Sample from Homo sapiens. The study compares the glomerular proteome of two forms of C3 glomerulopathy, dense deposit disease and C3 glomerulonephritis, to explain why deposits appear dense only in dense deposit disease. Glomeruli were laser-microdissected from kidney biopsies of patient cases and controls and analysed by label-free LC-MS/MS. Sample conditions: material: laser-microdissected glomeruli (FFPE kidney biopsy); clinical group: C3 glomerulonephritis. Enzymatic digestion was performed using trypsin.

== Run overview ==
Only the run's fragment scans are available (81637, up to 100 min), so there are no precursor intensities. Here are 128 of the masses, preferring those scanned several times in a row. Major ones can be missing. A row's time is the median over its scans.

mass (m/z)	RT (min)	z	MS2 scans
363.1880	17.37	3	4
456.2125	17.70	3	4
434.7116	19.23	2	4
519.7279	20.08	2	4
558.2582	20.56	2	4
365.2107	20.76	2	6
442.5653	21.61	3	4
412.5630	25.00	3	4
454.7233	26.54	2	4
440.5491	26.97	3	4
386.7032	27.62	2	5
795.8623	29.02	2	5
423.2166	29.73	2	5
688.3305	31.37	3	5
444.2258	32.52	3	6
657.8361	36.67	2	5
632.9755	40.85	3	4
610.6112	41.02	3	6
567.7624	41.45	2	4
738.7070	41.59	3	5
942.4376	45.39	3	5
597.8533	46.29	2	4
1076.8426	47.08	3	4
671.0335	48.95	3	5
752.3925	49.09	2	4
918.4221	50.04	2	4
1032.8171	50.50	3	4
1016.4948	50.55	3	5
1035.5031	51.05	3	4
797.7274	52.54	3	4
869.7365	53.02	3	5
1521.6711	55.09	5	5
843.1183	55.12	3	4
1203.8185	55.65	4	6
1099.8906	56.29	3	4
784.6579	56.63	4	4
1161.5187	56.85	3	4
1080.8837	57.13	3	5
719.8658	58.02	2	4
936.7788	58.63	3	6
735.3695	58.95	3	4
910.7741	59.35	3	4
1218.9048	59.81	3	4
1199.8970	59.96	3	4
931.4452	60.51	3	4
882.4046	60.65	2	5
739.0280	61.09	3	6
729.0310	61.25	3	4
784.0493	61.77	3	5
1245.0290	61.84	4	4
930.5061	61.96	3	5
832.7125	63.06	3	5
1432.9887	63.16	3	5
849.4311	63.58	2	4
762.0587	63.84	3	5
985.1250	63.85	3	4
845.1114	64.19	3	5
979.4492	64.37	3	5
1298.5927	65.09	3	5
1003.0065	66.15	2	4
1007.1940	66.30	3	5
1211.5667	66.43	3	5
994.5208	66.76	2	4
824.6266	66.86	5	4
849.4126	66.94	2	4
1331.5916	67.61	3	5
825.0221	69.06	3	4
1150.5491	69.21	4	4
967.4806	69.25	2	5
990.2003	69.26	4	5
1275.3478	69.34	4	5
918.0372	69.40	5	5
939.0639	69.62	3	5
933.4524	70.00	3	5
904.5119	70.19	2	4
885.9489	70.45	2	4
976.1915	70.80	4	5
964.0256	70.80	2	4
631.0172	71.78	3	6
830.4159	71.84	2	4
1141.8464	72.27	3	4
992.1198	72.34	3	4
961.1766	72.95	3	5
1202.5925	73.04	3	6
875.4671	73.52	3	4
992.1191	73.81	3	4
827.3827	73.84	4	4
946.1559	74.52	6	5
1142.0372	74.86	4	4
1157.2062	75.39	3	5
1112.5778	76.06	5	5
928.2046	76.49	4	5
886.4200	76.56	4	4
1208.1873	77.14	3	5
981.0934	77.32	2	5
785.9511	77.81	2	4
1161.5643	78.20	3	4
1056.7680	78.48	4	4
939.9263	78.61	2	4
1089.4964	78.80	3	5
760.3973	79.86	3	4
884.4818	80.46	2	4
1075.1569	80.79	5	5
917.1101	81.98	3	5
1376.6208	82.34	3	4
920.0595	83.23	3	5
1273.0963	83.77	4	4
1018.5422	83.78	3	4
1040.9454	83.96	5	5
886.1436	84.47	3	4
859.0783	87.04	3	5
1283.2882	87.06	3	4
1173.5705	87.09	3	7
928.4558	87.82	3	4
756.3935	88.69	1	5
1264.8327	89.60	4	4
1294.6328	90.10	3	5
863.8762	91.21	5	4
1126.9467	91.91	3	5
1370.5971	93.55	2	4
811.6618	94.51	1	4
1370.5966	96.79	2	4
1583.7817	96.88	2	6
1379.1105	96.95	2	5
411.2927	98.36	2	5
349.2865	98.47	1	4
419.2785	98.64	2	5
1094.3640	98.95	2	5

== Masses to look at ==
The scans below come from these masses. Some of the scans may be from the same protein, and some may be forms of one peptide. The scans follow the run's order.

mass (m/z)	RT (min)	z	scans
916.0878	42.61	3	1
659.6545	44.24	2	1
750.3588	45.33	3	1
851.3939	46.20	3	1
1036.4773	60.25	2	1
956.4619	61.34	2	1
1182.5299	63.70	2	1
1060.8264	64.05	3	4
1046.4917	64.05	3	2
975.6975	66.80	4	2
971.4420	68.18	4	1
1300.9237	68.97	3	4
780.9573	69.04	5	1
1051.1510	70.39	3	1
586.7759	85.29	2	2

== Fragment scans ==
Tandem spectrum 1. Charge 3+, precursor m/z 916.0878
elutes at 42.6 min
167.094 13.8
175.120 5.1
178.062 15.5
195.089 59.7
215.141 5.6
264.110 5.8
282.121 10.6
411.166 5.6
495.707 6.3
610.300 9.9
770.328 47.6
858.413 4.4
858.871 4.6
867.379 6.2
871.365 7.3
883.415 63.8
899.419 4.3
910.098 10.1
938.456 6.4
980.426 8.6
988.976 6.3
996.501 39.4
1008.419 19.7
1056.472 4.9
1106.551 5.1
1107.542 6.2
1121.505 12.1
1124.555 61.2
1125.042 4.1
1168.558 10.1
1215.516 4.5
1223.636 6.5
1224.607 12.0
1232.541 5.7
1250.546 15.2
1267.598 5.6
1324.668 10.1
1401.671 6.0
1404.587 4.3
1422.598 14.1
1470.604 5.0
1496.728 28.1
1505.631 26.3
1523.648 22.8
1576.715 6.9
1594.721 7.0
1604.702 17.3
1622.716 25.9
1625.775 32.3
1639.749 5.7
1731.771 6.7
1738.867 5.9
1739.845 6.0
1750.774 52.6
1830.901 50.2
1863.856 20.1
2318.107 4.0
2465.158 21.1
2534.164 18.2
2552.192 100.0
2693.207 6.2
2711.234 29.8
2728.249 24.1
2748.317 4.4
Peak annotations:
175.12,y1 +R
610.30,y5
770.33,y6 +C[Carbamidomethyl]
883.42,y7 +I
996.50,y8 +I
1124.56,y9 +Q
1223.64,y10 +V
1324.67,y11 +T
1496.73,y13 +GD
1625.78,y14 +E
1738.87,y15 +L
938.46,y16^2+ +H
1125.04,y20^2+
1168.56,y21^2+ +S
2465.16,y22 +E
2552.19,y23 +S
195.09,b2 +GH
282.12,b3 +S
411.17,b4 +E
871.37,b9
1008.42,b10 +H
1121.51,b11 +L
1250.55,b12 +E
1422.60,b14 +GD
1523.65,b15 +T
1622.72,b16 +V
1750.77,b17 +Q
1863.86,b18 +I
988.98,b19^2+ +I
1106.55,y9-H2O
1107.54,y9-NH3
2318.11,y21-H2O
2534.16,y23-H2O
1267.60,y23-H2O^2+
264.11,b3-H2O
495.71,b10-H2O^2+
1232.54,b12-H2O
1404.59,b14-H2O
1505.63,b15-H2O
1604.70,b16-H2O
867.38,b17-NH3^2+
167.09,a2
980.43,a10
1594.72,a16
910.10,prec-H2O^3+
Peptide: GHSESSGQTHLEGDTVQIIC[Carbamidomethyl]NTGYR
Conf.: almost certain
Source protein: Complement factor H-related protein 1 (CFHR1, Q03591) (or a close relative)

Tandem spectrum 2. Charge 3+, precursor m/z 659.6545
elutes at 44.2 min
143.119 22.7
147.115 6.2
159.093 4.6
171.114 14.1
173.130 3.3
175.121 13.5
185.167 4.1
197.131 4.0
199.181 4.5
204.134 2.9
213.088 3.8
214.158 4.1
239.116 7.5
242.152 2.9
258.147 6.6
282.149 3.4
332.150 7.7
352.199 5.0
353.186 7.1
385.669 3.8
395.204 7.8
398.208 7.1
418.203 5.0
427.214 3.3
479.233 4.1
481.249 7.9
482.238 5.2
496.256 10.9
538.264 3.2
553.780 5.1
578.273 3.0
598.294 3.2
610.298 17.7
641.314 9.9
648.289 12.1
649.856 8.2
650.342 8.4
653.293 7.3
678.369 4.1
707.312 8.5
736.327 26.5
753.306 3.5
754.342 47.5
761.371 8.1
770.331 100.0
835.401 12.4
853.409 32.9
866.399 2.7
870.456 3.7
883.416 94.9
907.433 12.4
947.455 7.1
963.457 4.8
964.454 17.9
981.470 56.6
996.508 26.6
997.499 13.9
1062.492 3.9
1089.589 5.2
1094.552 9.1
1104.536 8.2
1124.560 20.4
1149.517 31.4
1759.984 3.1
Relative to scan 1, the neutral mass is about 769.30 Da lighter. The peaks in common include scan 1's y1, y5, y6, y7, y8 and y9. Shifted by that mass: that scan's b10 to 239.12 (b2 here), b11 to 352.20 (b3 here), b12 to 481.25 (b4 here), b14 to 653.29 (b6 here), b15 to 754.34 (b7 here).
Peak annotations:
175.12,y1 +R
395.20,y3 +GY
496.26,y4 +T
610.30,y5 +N
770.33,y6 +C[Carbamidomethyl]
385.67,y6^2+
883.42,y7 +I
996.51,y8 +I
1124.56,y9 +Q
239.12,b2 +TH
352.20,b3 +L
481.25,b4 +E
538.26,b5 +G
653.29,b6 +D
754.34,b7 +T
853.41,b8 +V
427.21,b8^2+
981.47,b9 +Q
1094.55,b10 +I
479.23,y4-NH3
753.31,y6-NH3
866.40,y7-NH3
553.78,y9-H2O^2+
736.33,b7-H2O
835.40,b8-H2O
418.20,b8-H2O^2+
963.46,b9-H2O
964.45,b9-NH3
482.24,b9-H2O^2+
214.16,internal-QI-CO
242.15,internal-QI
Peptide: THLEGDTVQIIC[Carbamidomethyl]NTGYR
Conf.: almost certain
Source protein: Complement factor H-related protein 1 (CFHR1, Q03591) (or a close relative)

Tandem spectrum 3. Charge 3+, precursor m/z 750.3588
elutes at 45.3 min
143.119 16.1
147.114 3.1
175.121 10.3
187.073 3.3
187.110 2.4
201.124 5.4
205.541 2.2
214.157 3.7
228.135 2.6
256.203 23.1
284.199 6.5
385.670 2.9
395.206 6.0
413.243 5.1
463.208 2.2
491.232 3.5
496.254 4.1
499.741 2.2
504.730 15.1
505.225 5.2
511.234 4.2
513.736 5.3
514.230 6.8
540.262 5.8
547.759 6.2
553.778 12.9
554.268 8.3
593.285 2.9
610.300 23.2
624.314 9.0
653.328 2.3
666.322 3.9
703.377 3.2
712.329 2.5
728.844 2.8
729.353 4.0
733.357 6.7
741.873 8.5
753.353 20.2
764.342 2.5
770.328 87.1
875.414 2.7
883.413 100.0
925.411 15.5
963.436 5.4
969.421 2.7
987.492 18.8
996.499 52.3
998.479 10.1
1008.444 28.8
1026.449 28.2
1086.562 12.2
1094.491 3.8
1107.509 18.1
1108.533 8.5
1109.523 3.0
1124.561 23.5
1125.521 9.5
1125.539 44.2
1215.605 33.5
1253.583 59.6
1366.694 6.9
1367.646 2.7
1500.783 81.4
Against scan 2, this peptide measures about 272.11 Da heavier. Shared peaks include that scan's y3, y4, y5, y6, y6^2+, y7, y8 and y9. Shifted by that mass: scan 2's b2 to 511.23 (b5 here), b3 to 624.31 (b6 here), b4 to 753.35 (b7 here), b6 to 925.41 (b9 here), b7 to 1026.45 (b10 here).
Peak annotations:
175.12,y1 +R
395.21,y3 +GY
496.25,y4 +T
610.30,y5 +N
770.33,y6 +C[Carbamidomethyl]
385.67,y6^2+
883.41,y7 +I
996.50,y8 +I
1124.56,y9 +Q
511.23,b5
624.31,b6 +L
753.35,b7 +E
925.41,b9 +GD
463.21,b9^2+
1026.45,b10 +T
513.74,b10^2+
1125.52,b11 +V
1253.58,b12 +Q
553.78,y9-H2O^2+
1008.44,b10-H2O
504.73,b10-H2O^2+
505.23,b10-NH3^2+
1107.51,b11-H2O
554.27,b11-H2O^2+
187.07,internal-EG
201.12,internal-TV
228.14,internal-VQ
Peptide: SGQTHLEGDTVQIIC[Carbamidomethyl]NTGYR
Conf.: almost certain
Source protein: Complement factor H-related protein 1 (CFHR1, Q03591) (or a close relative)

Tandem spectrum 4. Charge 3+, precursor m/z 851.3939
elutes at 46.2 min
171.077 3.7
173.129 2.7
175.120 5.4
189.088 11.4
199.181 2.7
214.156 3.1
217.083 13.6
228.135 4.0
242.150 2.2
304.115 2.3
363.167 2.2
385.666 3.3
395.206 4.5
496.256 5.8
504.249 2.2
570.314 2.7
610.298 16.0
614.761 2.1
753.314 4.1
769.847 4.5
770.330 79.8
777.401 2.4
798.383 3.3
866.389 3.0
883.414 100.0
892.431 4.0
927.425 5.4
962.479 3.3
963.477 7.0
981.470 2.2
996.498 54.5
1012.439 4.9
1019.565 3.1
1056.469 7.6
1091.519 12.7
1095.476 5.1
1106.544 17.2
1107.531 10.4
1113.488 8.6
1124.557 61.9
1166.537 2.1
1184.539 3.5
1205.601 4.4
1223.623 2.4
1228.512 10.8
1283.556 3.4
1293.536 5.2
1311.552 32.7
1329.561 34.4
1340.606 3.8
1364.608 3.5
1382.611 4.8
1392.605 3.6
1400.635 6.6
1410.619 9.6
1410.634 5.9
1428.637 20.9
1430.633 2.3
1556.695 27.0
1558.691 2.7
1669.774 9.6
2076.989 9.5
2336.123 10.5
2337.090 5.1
Relative to scan 1, this peptide measures about 194.08 Da lighter. Recurring here: scan 1's y1, y5, y6, y7, y8, y9 and y10. Shifted by that mass: that scan's b4 to 217.08 (b2 here), b11 to 927.43 (b9 here), b12 to 1056.47 (b10 here), b14 to 1228.51 (b12 here), b15 to 1329.56 (b13 here).
Peak annotations:
175.12,y1 +R
395.21,y3 +GY
496.26,y4 +T
610.30,y5 +N
770.33,y6 +C[Carbamidomethyl]
385.67,y6^2+
883.41,y7 +I
996.50,y8 +I
1124.56,y9 +Q
1223.62,y10 +V
2336.12,y21
217.08,b2 +SE
304.12,b3 +S
927.43,b9
1056.47,b10 +E
1113.49,b11 +G
1228.51,b12 +D
614.76,b12^2+
1329.56,b13 +T
1428.64,b14 +V
1556.70,b15 +Q
1669.77,b16 +I
866.39,y7-NH3
1106.54,y9-H2O
1107.53,y9-NH3
1095.48,b11-H2O
1311.55,b13-H2O
1410.62,b14-H2O
769.85,b15-H2O^2+
189.09,a2
1400.64,a14
214.16,internal-QI-CO
228.14,internal-VQ
242.15,internal-QI
Peptide: SESSGQTHLEGDTVQIIC[Carbamidomethyl]NTGYR
Conf.: almost certain
Source protein: Complement factor H-related protein 1 (CFHR1, Q03591) (or a close relative)

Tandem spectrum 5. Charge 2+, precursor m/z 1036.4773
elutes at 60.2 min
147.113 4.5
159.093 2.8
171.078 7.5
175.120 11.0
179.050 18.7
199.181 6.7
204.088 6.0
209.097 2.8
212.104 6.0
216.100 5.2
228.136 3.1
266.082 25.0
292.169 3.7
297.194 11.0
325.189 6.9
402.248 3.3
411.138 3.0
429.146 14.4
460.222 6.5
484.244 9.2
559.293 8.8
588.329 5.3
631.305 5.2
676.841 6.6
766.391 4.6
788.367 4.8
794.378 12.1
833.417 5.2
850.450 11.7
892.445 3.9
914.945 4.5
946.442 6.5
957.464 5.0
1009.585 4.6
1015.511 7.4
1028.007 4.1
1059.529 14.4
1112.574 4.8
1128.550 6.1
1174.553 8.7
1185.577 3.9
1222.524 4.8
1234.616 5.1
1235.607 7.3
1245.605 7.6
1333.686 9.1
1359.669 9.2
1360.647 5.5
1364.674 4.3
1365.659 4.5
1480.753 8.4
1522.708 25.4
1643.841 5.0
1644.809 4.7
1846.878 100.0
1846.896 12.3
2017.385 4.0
Peak annotations:
179.05,y1 +C[Carbamidomethyl]
266.08,y2 +S
429.15,y3 +Y
1222.52,y10
292.17,b2 +YK
850.45,b7
1234.62,b11
1333.69,b12 +V
1480.75,b13 +F
411.14,y3-H2O
946.44,y16-NH3^2+
833.42,b7-NH3
325.19,internal-QVP
460.22,internal-PFSQ
484.24,internal-PTGEV
559.29,internal-PFSQV
Peptide: YKPFSQVPTGEVFYYSC[Carbamidomethyl]
Conf.: almost certain
Source protein: Complement factor H-related protein 1 (CFHR1, Q03591) (or a close relative)

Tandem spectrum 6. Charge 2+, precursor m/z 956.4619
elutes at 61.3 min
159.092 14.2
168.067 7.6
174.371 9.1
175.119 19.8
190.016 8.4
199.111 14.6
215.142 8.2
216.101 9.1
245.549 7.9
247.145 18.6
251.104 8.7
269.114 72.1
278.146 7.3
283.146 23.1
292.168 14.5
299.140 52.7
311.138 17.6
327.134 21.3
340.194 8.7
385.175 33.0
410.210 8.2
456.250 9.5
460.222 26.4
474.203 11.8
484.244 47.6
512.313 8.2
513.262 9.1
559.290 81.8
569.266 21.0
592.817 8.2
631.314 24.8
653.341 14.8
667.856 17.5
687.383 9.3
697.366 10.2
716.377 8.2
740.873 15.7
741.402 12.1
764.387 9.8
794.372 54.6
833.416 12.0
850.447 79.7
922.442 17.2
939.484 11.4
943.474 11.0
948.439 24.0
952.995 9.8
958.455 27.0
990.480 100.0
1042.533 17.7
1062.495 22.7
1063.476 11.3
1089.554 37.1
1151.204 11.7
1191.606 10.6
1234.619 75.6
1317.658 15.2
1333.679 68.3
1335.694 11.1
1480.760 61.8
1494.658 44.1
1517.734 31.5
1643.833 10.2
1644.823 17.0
Against scan 5, this peptide measures about 160.03 Da lighter. The peaks in common include scan 5's b2, b7, b11, b12 and b13. Shifted by that mass: scan 5's y3 to 269.11 (y2 here), y10 to 1062.50 (y9 here).
Peak annotations:
269.11,y2 +YS
1062.50,y9
292.17,b2 +YK
850.45,b7
1234.62,b11
1333.68,b12 +V
1480.76,b13 +F
740.87,b13^2+
1643.83,b14 +Y
251.10,y2-H2O
833.42,b7-NH3
385.18,internal-PTGE
410.21,internal-VFY
460.22,internal-PFSQ
474.20,internal-FYY
484.24,internal-PTGEV
559.29,internal-PFSQV
631.31,internal-PTGEVF
1644.82,b14 M+1
Peptide: YKPFSQVPTGEVFYYS
Conf.: highly likely
Source protein: Complement factor H-related protein 1 (CFHR1, Q03591) (or a close relative)

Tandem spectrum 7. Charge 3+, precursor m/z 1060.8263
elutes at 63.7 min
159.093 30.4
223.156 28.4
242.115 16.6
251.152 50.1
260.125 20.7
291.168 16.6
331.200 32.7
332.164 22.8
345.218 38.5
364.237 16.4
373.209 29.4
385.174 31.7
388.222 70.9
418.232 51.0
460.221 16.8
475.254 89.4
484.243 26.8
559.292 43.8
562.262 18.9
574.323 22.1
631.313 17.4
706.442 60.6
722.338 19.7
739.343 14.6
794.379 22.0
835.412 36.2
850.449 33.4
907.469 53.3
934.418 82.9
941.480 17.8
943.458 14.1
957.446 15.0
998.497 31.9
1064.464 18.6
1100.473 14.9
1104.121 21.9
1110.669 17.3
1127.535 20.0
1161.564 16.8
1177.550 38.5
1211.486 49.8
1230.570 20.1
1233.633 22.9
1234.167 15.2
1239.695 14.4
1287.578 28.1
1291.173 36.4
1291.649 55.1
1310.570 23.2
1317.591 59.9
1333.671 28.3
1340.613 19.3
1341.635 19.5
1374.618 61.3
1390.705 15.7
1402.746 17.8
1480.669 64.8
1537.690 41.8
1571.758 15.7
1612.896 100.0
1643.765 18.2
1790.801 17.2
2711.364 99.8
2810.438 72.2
Peak annotations: none made
Peptide: unknown

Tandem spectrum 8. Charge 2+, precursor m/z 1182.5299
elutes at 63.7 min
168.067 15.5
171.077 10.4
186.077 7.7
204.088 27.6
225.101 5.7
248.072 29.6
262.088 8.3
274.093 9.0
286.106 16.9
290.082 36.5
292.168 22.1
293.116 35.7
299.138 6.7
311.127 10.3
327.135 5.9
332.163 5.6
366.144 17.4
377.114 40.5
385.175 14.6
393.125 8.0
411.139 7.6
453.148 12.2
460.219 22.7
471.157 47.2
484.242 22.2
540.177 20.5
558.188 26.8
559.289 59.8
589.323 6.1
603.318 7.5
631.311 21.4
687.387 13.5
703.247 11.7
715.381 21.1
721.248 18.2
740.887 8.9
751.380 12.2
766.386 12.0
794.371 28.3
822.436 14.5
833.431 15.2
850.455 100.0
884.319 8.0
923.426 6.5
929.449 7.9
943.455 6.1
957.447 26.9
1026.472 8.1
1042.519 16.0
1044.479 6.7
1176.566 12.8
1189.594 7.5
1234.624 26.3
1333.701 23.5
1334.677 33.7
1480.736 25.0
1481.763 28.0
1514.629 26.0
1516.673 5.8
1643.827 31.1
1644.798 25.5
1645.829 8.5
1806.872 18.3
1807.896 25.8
Against scan 5, this peptide measures about 292.11 Da heavier. Recurring here: that scan's b2, b7, b11, b12 and b13. Moved by the same mass: that scan's y1 to 471.16 (y3 here), y2 to 558.19 (y4 here), y3 to 721.25 (y5 here), y10 to 1514.63 (y12 here).
Peak annotations:
311.13,y2 +EY
471.16,y3 +C[Carbamidomethyl]
558.19,y4 +S
721.25,y5 +Y
884.32,y6 +Y
1514.63,y12
292.17,b2 +YK
751.38,b6
850.46,b7 +V
1234.62,b11
1333.70,b12 +V
1480.74,b13 +F
740.89,b13^2+
1643.83,b14 +Y
1806.87,b15 +Y
293.12,y2-H2O
453.15,y3-H2O
540.18,y4-H2O
703.25,y5-H2O
833.43,b7-NH3
248.07,internal-SC[Carbamidomethyl]
262.09,internal-C[Carbamidomethyl]E-CO
290.08,internal-C[Carbamidomethyl]E
327.14,internal-YY
332.16,internal-PFS
377.11,internal-SC[Carbamidomethyl]E
385.18,internal-PTGE
393.13,internal-YSC[Carbamidomethyl]-H2O
411.14,internal-YSC[Carbamidomethyl]
460.22,internal-PFSQ
484.24,internal-PTGEV
559.29,internal-PFSQV
631.31,internal-PTGEVF
Peptide: YKPFSQVPTGEVFYYSC[Carbamidomethyl]EY
Conf.: almost certain
Source protein: Complement factor H-related protein 1 (CFHR1, Q03591) (or a close relative)

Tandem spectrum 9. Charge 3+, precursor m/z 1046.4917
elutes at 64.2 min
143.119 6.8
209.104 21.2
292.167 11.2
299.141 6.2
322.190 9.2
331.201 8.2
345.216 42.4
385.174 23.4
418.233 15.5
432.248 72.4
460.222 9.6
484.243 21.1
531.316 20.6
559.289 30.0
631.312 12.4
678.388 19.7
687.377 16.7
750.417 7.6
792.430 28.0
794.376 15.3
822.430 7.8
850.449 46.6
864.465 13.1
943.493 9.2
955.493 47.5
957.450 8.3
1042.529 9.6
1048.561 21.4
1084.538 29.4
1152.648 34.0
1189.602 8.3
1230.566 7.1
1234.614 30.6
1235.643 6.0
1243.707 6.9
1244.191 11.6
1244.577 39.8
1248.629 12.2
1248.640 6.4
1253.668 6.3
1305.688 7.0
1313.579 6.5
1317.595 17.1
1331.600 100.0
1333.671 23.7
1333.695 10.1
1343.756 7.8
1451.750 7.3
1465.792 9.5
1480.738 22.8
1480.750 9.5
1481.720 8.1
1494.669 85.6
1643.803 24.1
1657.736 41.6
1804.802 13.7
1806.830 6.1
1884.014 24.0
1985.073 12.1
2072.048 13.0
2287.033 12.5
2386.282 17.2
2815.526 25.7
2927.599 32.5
Peak annotations: none made
Peptide: unknown

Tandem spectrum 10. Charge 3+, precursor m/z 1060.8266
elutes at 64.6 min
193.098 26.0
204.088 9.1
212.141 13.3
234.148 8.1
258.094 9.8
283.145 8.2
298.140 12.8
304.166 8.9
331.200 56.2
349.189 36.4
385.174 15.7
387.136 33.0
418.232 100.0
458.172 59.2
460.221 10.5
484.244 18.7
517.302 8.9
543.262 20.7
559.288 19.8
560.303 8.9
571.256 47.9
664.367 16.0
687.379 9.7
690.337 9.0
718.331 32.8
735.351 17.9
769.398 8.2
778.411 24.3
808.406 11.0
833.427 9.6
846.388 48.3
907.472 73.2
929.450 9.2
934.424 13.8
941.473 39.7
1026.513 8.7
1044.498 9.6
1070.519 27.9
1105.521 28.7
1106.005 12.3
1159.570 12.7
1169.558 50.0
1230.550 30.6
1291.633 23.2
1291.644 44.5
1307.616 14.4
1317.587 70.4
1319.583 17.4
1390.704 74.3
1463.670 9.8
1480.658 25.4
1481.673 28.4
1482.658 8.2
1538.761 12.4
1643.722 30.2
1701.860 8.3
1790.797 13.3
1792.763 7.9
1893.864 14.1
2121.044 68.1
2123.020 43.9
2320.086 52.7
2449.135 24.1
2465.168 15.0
Peak annotations:
234.15,y2 +SK
331.20,y3 +P
418.23,y4 +S
517.30,y5 +V
664.37,y6 +F
778.41,y7 +N
941.47,y8 +Y
1070.52,y9 +E
1230.55,y10 +C[Carbamidomethyl]
1317.59,y11 +S
1480.66,y12 +Y
1643.72,y13 +Y
1790.80,y14 +F
349.19,b2 +[Carbamidomethyl]-YK
808.41,b6
907.47,b7 +V
1291.63,b11
1390.70,b12 +V
769.40,b13^2+ +F
193.10,a1
385.17,internal-PTGE
460.22,internal-PFSQ
484.24,internal-PTGEV
559.29,internal-PFSQV
1481.67,y12 M+1
Peptide: [Carbamidomethyl]-YKPFSQVPTGEVFYYSC[Carbamidomethyl]EYNFVSPSK
Conf.: about even
Also possible: YK[Carbamidomethyl]PFSQVPTGEVFYYSC[Carbamidomethyl]EYNFVSPSK [less likely]
These differ only in where the modification sits.
Source protein: Complement factor H-related protein 1 (CFHR1, Q03591) (or a close relative), if the peptide is right

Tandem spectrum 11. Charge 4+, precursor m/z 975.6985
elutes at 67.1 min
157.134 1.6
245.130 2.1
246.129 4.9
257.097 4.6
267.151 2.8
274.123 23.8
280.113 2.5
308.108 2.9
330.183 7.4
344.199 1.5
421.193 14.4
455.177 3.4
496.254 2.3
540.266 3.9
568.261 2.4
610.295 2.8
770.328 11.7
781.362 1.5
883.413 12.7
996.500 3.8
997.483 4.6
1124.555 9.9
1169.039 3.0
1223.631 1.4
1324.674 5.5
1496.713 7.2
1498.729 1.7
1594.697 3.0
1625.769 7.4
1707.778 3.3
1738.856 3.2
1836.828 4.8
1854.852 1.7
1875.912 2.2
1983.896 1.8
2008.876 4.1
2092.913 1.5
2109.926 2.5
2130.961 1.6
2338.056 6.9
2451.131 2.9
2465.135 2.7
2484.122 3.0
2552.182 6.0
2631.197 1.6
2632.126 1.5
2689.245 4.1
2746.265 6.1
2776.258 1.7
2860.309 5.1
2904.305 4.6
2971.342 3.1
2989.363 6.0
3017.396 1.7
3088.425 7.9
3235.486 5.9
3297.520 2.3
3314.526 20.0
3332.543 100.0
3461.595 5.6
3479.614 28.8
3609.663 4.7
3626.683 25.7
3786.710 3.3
Compared with scan 1, this peptide measures about 1153.52 Da heavier. The peaks in common include that scan's y9, y10, y11, y13, y14, y15, y22 and y23. Moved by the same mass: that scan's b16 to 2776.26 (b25 here), b17 to 2904.31 (b26 here), b18 to 3017.40 (b27 here).
Peak annotations:
496.25,y4
610.30,y5 +N
770.33,y6 +C[Carbamidomethyl]
883.41,y7 +I
996.50,y8 +I
1124.56,y9 +Q
1223.63,y10 +V
1324.67,y11 +T
1496.71,y13 +GD
1625.77,y14 +E
1738.86,y15 +L
1875.91,y16 +H
2465.14,y22
2552.18,y23 +S
2689.25,y24 +H
2746.27,y25 +G
2860.31,y26 +N
2989.36,y27 +E
3088.43,y28 +V
3235.49,y29 +F
3332.54,y30 +P
3479.61,y31 +F
3626.68,y32 +F
3786.71,y33 +C[Carbamidomethyl]
274.12,b2 +LC[Carbamidomethyl]
421.19,b3 +F
568.26,b4 +F
2776.26,b25
2904.31,b26 +Q
3017.40,b27 +I
2971.34,y27-H2O
3314.53,y30-H2O
3461.60,y31-H2O
3609.66,y32-NH3
246.13,a2
540.27,a4
245.13,internal-FP
280.11,internal-C[Carbamidomethyl]F-CO
308.11,internal-C[Carbamidomethyl]F
344.20,internal-PFV
455.18,internal-C[Carbamidomethyl]FF
Peptide: LC[Carbamidomethyl]FFPFVENGHSESSGQTHLEGDTVQIIC[Carbamidomethyl]NTGYR
Conf.: almost certain
Source protein: Complement factor H-related protein 1 (CFHR1, Q03591) (or a close relative)

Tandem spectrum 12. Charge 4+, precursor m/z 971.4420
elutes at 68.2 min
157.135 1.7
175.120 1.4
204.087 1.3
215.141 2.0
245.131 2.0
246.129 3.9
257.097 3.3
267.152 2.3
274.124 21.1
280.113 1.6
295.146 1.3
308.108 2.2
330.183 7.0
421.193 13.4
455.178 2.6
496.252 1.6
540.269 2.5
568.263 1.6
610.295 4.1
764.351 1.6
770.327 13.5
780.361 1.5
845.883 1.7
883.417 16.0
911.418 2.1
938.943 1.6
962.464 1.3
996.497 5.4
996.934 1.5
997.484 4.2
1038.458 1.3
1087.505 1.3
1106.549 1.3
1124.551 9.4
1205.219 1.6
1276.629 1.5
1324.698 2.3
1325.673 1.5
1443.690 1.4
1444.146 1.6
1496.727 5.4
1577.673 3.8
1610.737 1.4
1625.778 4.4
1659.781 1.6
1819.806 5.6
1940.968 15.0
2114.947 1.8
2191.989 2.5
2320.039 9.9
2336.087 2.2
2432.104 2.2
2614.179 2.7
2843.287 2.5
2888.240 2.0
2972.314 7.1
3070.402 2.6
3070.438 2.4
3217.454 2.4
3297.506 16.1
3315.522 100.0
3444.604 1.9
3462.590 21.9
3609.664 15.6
Peak annotations:
175.12,y1 +R
496.25,y4 +TGY
610.30,y5 +N
770.33,y6 +C[Carbamidomethyl]
883.42,y7 +I
996.50,y8 +I
1124.55,y9 +Q
1496.73,y13
1625.78,y14 +E
2336.09,y21
2843.29,y26
2972.31,y27 +E
3315.52,y30 +PFV
3462.59,y31 +F
3609.66,y32 +F
274.12,b2 +LC[Carbamidomethyl]
421.19,b3 +F
568.26,b4 +F
1444.15,b26^2+
1106.55,y9-H2O
3297.51,y30-H2O
3444.60,y31-H2O
246.13,a2
540.27,a4
245.13,internal-FP
267.15,internal-FF-CO
280.11,internal-C[Carbamidomethyl]F-CO
295.15,internal-FF
308.11,internal-C[Carbamidomethyl]F
455.18,internal-C[Carbamidomethyl]FF
Peptide: LC[Carbamidomethyl]FFPFVEN[Ammonia-loss]GHSESSGQTHLEGDTVQIIC[Carbamidomethyl]NTGYR
Conf.: less likely
Also possible: LC[Carbamidomethyl]FFPFVENGHSESSGQ[Ammonia-loss]THLEGDTVQIIC[Carbamidomethyl]NTGYR [less likely]
These differ only in where the modification sits.
Source protein: Complement factor H-related protein 1 (CFHR1, Q03591) (or a close relative), if the peptide is right

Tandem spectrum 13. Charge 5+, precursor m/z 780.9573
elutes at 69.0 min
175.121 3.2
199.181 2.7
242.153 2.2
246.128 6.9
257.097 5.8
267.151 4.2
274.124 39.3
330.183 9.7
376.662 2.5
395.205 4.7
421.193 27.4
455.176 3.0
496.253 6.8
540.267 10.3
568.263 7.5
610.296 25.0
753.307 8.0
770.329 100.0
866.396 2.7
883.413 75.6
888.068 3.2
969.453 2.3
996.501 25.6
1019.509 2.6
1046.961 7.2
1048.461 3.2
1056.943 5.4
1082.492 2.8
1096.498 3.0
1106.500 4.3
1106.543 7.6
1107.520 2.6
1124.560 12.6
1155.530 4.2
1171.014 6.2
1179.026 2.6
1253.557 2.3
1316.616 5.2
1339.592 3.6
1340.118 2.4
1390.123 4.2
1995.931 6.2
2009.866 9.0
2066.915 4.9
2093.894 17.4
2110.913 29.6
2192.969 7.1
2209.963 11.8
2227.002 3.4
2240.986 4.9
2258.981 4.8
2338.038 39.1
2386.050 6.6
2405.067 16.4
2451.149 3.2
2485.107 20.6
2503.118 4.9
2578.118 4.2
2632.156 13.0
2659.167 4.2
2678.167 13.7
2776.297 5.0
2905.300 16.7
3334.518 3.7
Against scan 11, this peptide measures about 0.99 Da heavier. Recurring here: that scan's b3, b4, y4, y5, y6, y7, y8 and y9. Moved by the same mass: that scan's b26 to 2905.30.
Peak annotations:
175.12,y1 +R
395.21,y3 +GY
496.25,y4 +T
610.30,y5 +N
770.33,y6 +C[Carbamidomethyl]
883.41,y7 +I
996.50,y8 +I
1124.56,y9 +Q
274.12,b2 +LC[Carbamidomethyl]
421.19,b3 +F
568.26,b4 +F
1155.53,b9
2405.07,b21
2678.17,b24 +GDT
1339.59,b24^2+
2905.30,b26 +VQ
753.31,y6-NH3
376.66,y6-H2O^2+
866.40,y7-NH3
1106.54,y9-H2O
1107.52,y9-NH3
2258.98,b20-NH3
246.13,a2
540.27,a4
242.15,internal-QI
455.18,internal-C[Carbamidomethyl]FF
Peptide: LC[Carbamidomethyl]FFPFVEN[Deamidated]GHSESSGQTHLEGDTVQIIC[Carbamidomethyl]NTGYR
Conf.: more likely than not
Source protein: Complement factor H-related protein 1 (CFHR1, Q03591) (or a close relative), if the peptide is right

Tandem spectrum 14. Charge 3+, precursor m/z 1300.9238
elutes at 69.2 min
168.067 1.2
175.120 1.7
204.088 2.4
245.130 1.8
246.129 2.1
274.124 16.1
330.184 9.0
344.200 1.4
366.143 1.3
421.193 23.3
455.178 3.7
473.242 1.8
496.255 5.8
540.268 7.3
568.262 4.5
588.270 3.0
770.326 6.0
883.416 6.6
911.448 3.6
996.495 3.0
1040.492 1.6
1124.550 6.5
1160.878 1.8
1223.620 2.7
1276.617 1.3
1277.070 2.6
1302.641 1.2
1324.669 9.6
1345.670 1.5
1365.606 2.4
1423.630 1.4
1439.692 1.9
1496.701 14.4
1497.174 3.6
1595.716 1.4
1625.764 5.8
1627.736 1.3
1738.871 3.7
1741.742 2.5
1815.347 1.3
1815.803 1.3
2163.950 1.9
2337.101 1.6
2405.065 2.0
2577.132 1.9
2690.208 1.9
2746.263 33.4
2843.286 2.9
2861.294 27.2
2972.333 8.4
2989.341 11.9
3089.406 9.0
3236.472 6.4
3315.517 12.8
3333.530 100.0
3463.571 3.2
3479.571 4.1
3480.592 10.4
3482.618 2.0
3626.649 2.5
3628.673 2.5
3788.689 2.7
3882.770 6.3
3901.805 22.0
Peak annotations:
175.12,y1 +R
496.26,y4 +TGY
770.33,y6 +C[Carbamidomethyl]N
883.42,y7 +I
996.50,y8 +I
1124.55,y9 +Q
1223.62,y10 +V
1324.67,y11 +T
1439.69,y12 +D
1496.70,y13 +G
1625.76,y14 +E
1738.87,y15 +L
2337.10,y21
1277.07,y23^2+ +SE
2690.21,y24 +H
2861.29,y26 +NG
3089.41,y28 +VE
3236.47,y29 +F
3333.53,y30 +P
3480.59,y31 +F
274.12,b2 +LC[Carbamidomethyl]
421.19,b3 +F
568.26,b4 +F
911.45,b7 +PFV
1040.49,b8 +E
2405.07,b21
2577.13,b23 +GD
1365.61,y25-NH3^2+
2843.29,y26-H2O
2972.33,y27-H2O
3315.52,y30-H2O
3463.57,y31-NH3
246.13,a2
540.27,a4
245.13,internal-FP
344.20,internal-PFV
455.18,internal-C[Carbamidomethyl]FF
473.24,internal-PFVE
Peptide: LC[Carbamidomethyl]FFPFVENGHSESSGQ[Deamidated]THLEGDTVQIIC[Carbamidomethyl]NTGYR
Conf.: about even
Also possible: LC[Carbamidomethyl]FFPFVEN[Deamidated]GHSESSGQTHLEGDTVQIIC[Carbamidomethyl]NTGYR [about even]
These differ only in where the modification sits.
Source protein: Complement factor H-related protein 1 (CFHR1, Q03591) (or a close relative)

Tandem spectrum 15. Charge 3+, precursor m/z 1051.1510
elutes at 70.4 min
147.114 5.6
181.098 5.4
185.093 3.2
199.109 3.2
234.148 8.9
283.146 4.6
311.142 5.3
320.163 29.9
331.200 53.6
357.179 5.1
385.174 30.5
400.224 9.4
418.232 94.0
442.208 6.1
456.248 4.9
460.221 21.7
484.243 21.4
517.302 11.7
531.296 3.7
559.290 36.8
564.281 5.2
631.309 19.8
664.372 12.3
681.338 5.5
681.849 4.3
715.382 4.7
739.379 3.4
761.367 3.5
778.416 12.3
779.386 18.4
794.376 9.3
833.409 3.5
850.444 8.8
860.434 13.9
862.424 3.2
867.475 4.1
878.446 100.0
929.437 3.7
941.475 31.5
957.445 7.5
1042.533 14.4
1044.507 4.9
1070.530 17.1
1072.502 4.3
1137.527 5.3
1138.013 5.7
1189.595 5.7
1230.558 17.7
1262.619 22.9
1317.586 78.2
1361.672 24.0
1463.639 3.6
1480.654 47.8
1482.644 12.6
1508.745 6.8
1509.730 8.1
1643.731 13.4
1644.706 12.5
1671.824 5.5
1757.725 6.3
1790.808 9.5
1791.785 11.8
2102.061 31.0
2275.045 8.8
Peak annotations:
147.11,y1 +K
234.15,y2 +S
331.20,y3 +P
418.23,y4 +S
517.30,y5 +V
664.37,y6 +F
778.42,y7 +N
941.48,y8 +Y
1070.53,y9 +E
1230.56,y10 +C[Carbamidomethyl]
1317.59,y11 +S
1480.65,y12 +Y
1643.73,y13 +Y
1790.81,y14 +F
1137.53,y19^2+
320.16,b2 +YK[Formyl]
564.28,b4 +PF
779.39,b6 +SQ
878.45,b7 +V
1262.62,b11
1361.67,b12 +V
681.34,b12^2+
1508.75,b13 +F
1671.82,b14 +Y
400.22,y4-H2O
1463.64,y12-NH3
761.37,b6-H2O
860.43,b7-H2O
181.10,internal-PT-H2O
185.09,internal-SP
199.11,internal-PT
283.15,internal-FY-CO
311.14,internal-FY
385.17,internal-PTGE
460.22,internal-PFSQ
484.24,internal-PTGEV
559.29,internal-PFSQV
631.31,internal-PTGEVF
Peptide: YK[Formyl]PFSQVPTGEVFYYSC[Carbamidomethyl]EYNFVSPSK
Conf.: about even
Also possible: [Formyl]-YKPFSQVPTGEVFYYSC[Carbamidomethyl]EYNFVSPSK [less likely]
These differ only in where the modification sits.
Source protein: Complement factor H-related protein 1 (CFHR1, Q03591) (or a close relative)

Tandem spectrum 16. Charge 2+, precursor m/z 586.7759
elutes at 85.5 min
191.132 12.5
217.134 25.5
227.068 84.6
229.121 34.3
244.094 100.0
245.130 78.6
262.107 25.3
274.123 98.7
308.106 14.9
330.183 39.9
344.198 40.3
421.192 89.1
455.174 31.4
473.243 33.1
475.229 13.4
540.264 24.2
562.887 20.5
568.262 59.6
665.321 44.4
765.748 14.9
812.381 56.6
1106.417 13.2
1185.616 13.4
Compared with scan 11, the neutral mass is about 2727.23 Da lighter. The peaks in common include scan 11's b2, b3 and b4.
Peak annotations:
262.11,y2 +EN
274.12,b2 +LC[Carbamidomethyl]
421.19,b3 +F
568.26,b4 +F
665.32,b5 +P
812.38,b6 +F
244.09,y2-H2O
540.26,a4
217.13,internal-FP-CO
229.12,internal-VE
245.13,internal-FP
308.11,internal-C[Carbamidomethyl]F
344.20,internal-PFV
455.17,internal-C[Carbamidomethyl]FF
473.24,internal-PFVE
Peptide: LC[Carbamidomethyl]FFPFVEN
Conf.: almost certain
Source protein: Complement factor H-related protein 1 (CFHR1, Q03591) (or a close relative)

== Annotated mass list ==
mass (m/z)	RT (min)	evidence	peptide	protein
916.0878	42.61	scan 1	GHSESSGQTHLEGDTVQIIC[Carbamidomethyl]NTGYR	CFHR1 (or a close relative)
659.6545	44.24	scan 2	THLEGDTVQIIC[Carbamidomethyl]NTGYR	CFHR1 (or a close relative)
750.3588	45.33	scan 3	SGQTHLEGDTVQIIC[Carbamidomethyl]NTGYR	CFHR1 (or a close relative)
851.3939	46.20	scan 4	SESSGQTHLEGDTVQIIC[Carbamidomethyl]NTGYR	CFHR1 (or a close relative)
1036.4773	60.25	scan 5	YKPFSQVPTGEVFYYSC[Carbamidomethyl]	CFHR1 (or a close relative)
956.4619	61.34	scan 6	YKPFSQVPTGEVFYYS	CFHR1 (or a close relative)
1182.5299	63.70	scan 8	YKPFSQVPTGEVFYYSC[Carbamidomethyl]EY	CFHR1 (or a close relative)
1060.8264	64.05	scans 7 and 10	[Carbamidomethyl]-YKPFSQVPTGEVFYYSC[Carbamidomethyl]EYNFVSPSK (uncertain)	CFHR1 (or a close relative), if the peptide is right
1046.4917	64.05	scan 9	not assigned	-
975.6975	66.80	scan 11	LC[Carbamidomethyl]FFPFVENGHSESSGQTHLEGDTVQIIC[Carbamidomethyl]NTGYR	CFHR1 (or a close relative)
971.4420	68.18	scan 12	LC[Carbamidomethyl]FFPFVEN[Ammonia-loss]GHSESSGQTHLEGDTVQIIC[Carbamidomethyl]NTGYR (only a guess)	CFHR1 (or a close relative), if the peptide is right
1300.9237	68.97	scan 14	LC[Carbamidomethyl]FFPFVENGHSESSGQ[Deamidated]THLEGDTVQIIC[Carbamidomethyl]NTGYR (site uncertain)	CFHR1 (or a close relative)
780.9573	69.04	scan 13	LC[Carbamidomethyl]FFPFVEN[Deamidated]GHSESSGQTHLEGDTVQIIC[Carbamidomethyl]NTGYR (uncertain)	CFHR1 (or a close relative), if the peptide is right
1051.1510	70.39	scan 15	YK[Formyl]PFSQVPTGEVFYYSC[Carbamidomethyl]EYNFVSPSK (site uncertain)	CFHR1 (or a close relative)
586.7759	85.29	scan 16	LC[Carbamidomethyl]FFPFVEN	CFHR1 (or a close relative)

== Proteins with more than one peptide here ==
- Scans 1, 2, 3, 4, 5, 6, 8, 11, 14, 15 and 16: 10 peptides of Complement factor H-related protein 1 (CFHR1, Q03591). These scans cover residues 39-64 and 86-119 of its 330 residues. Each could also come from a close relative. Scans 10, 12 and 13 may belong here too.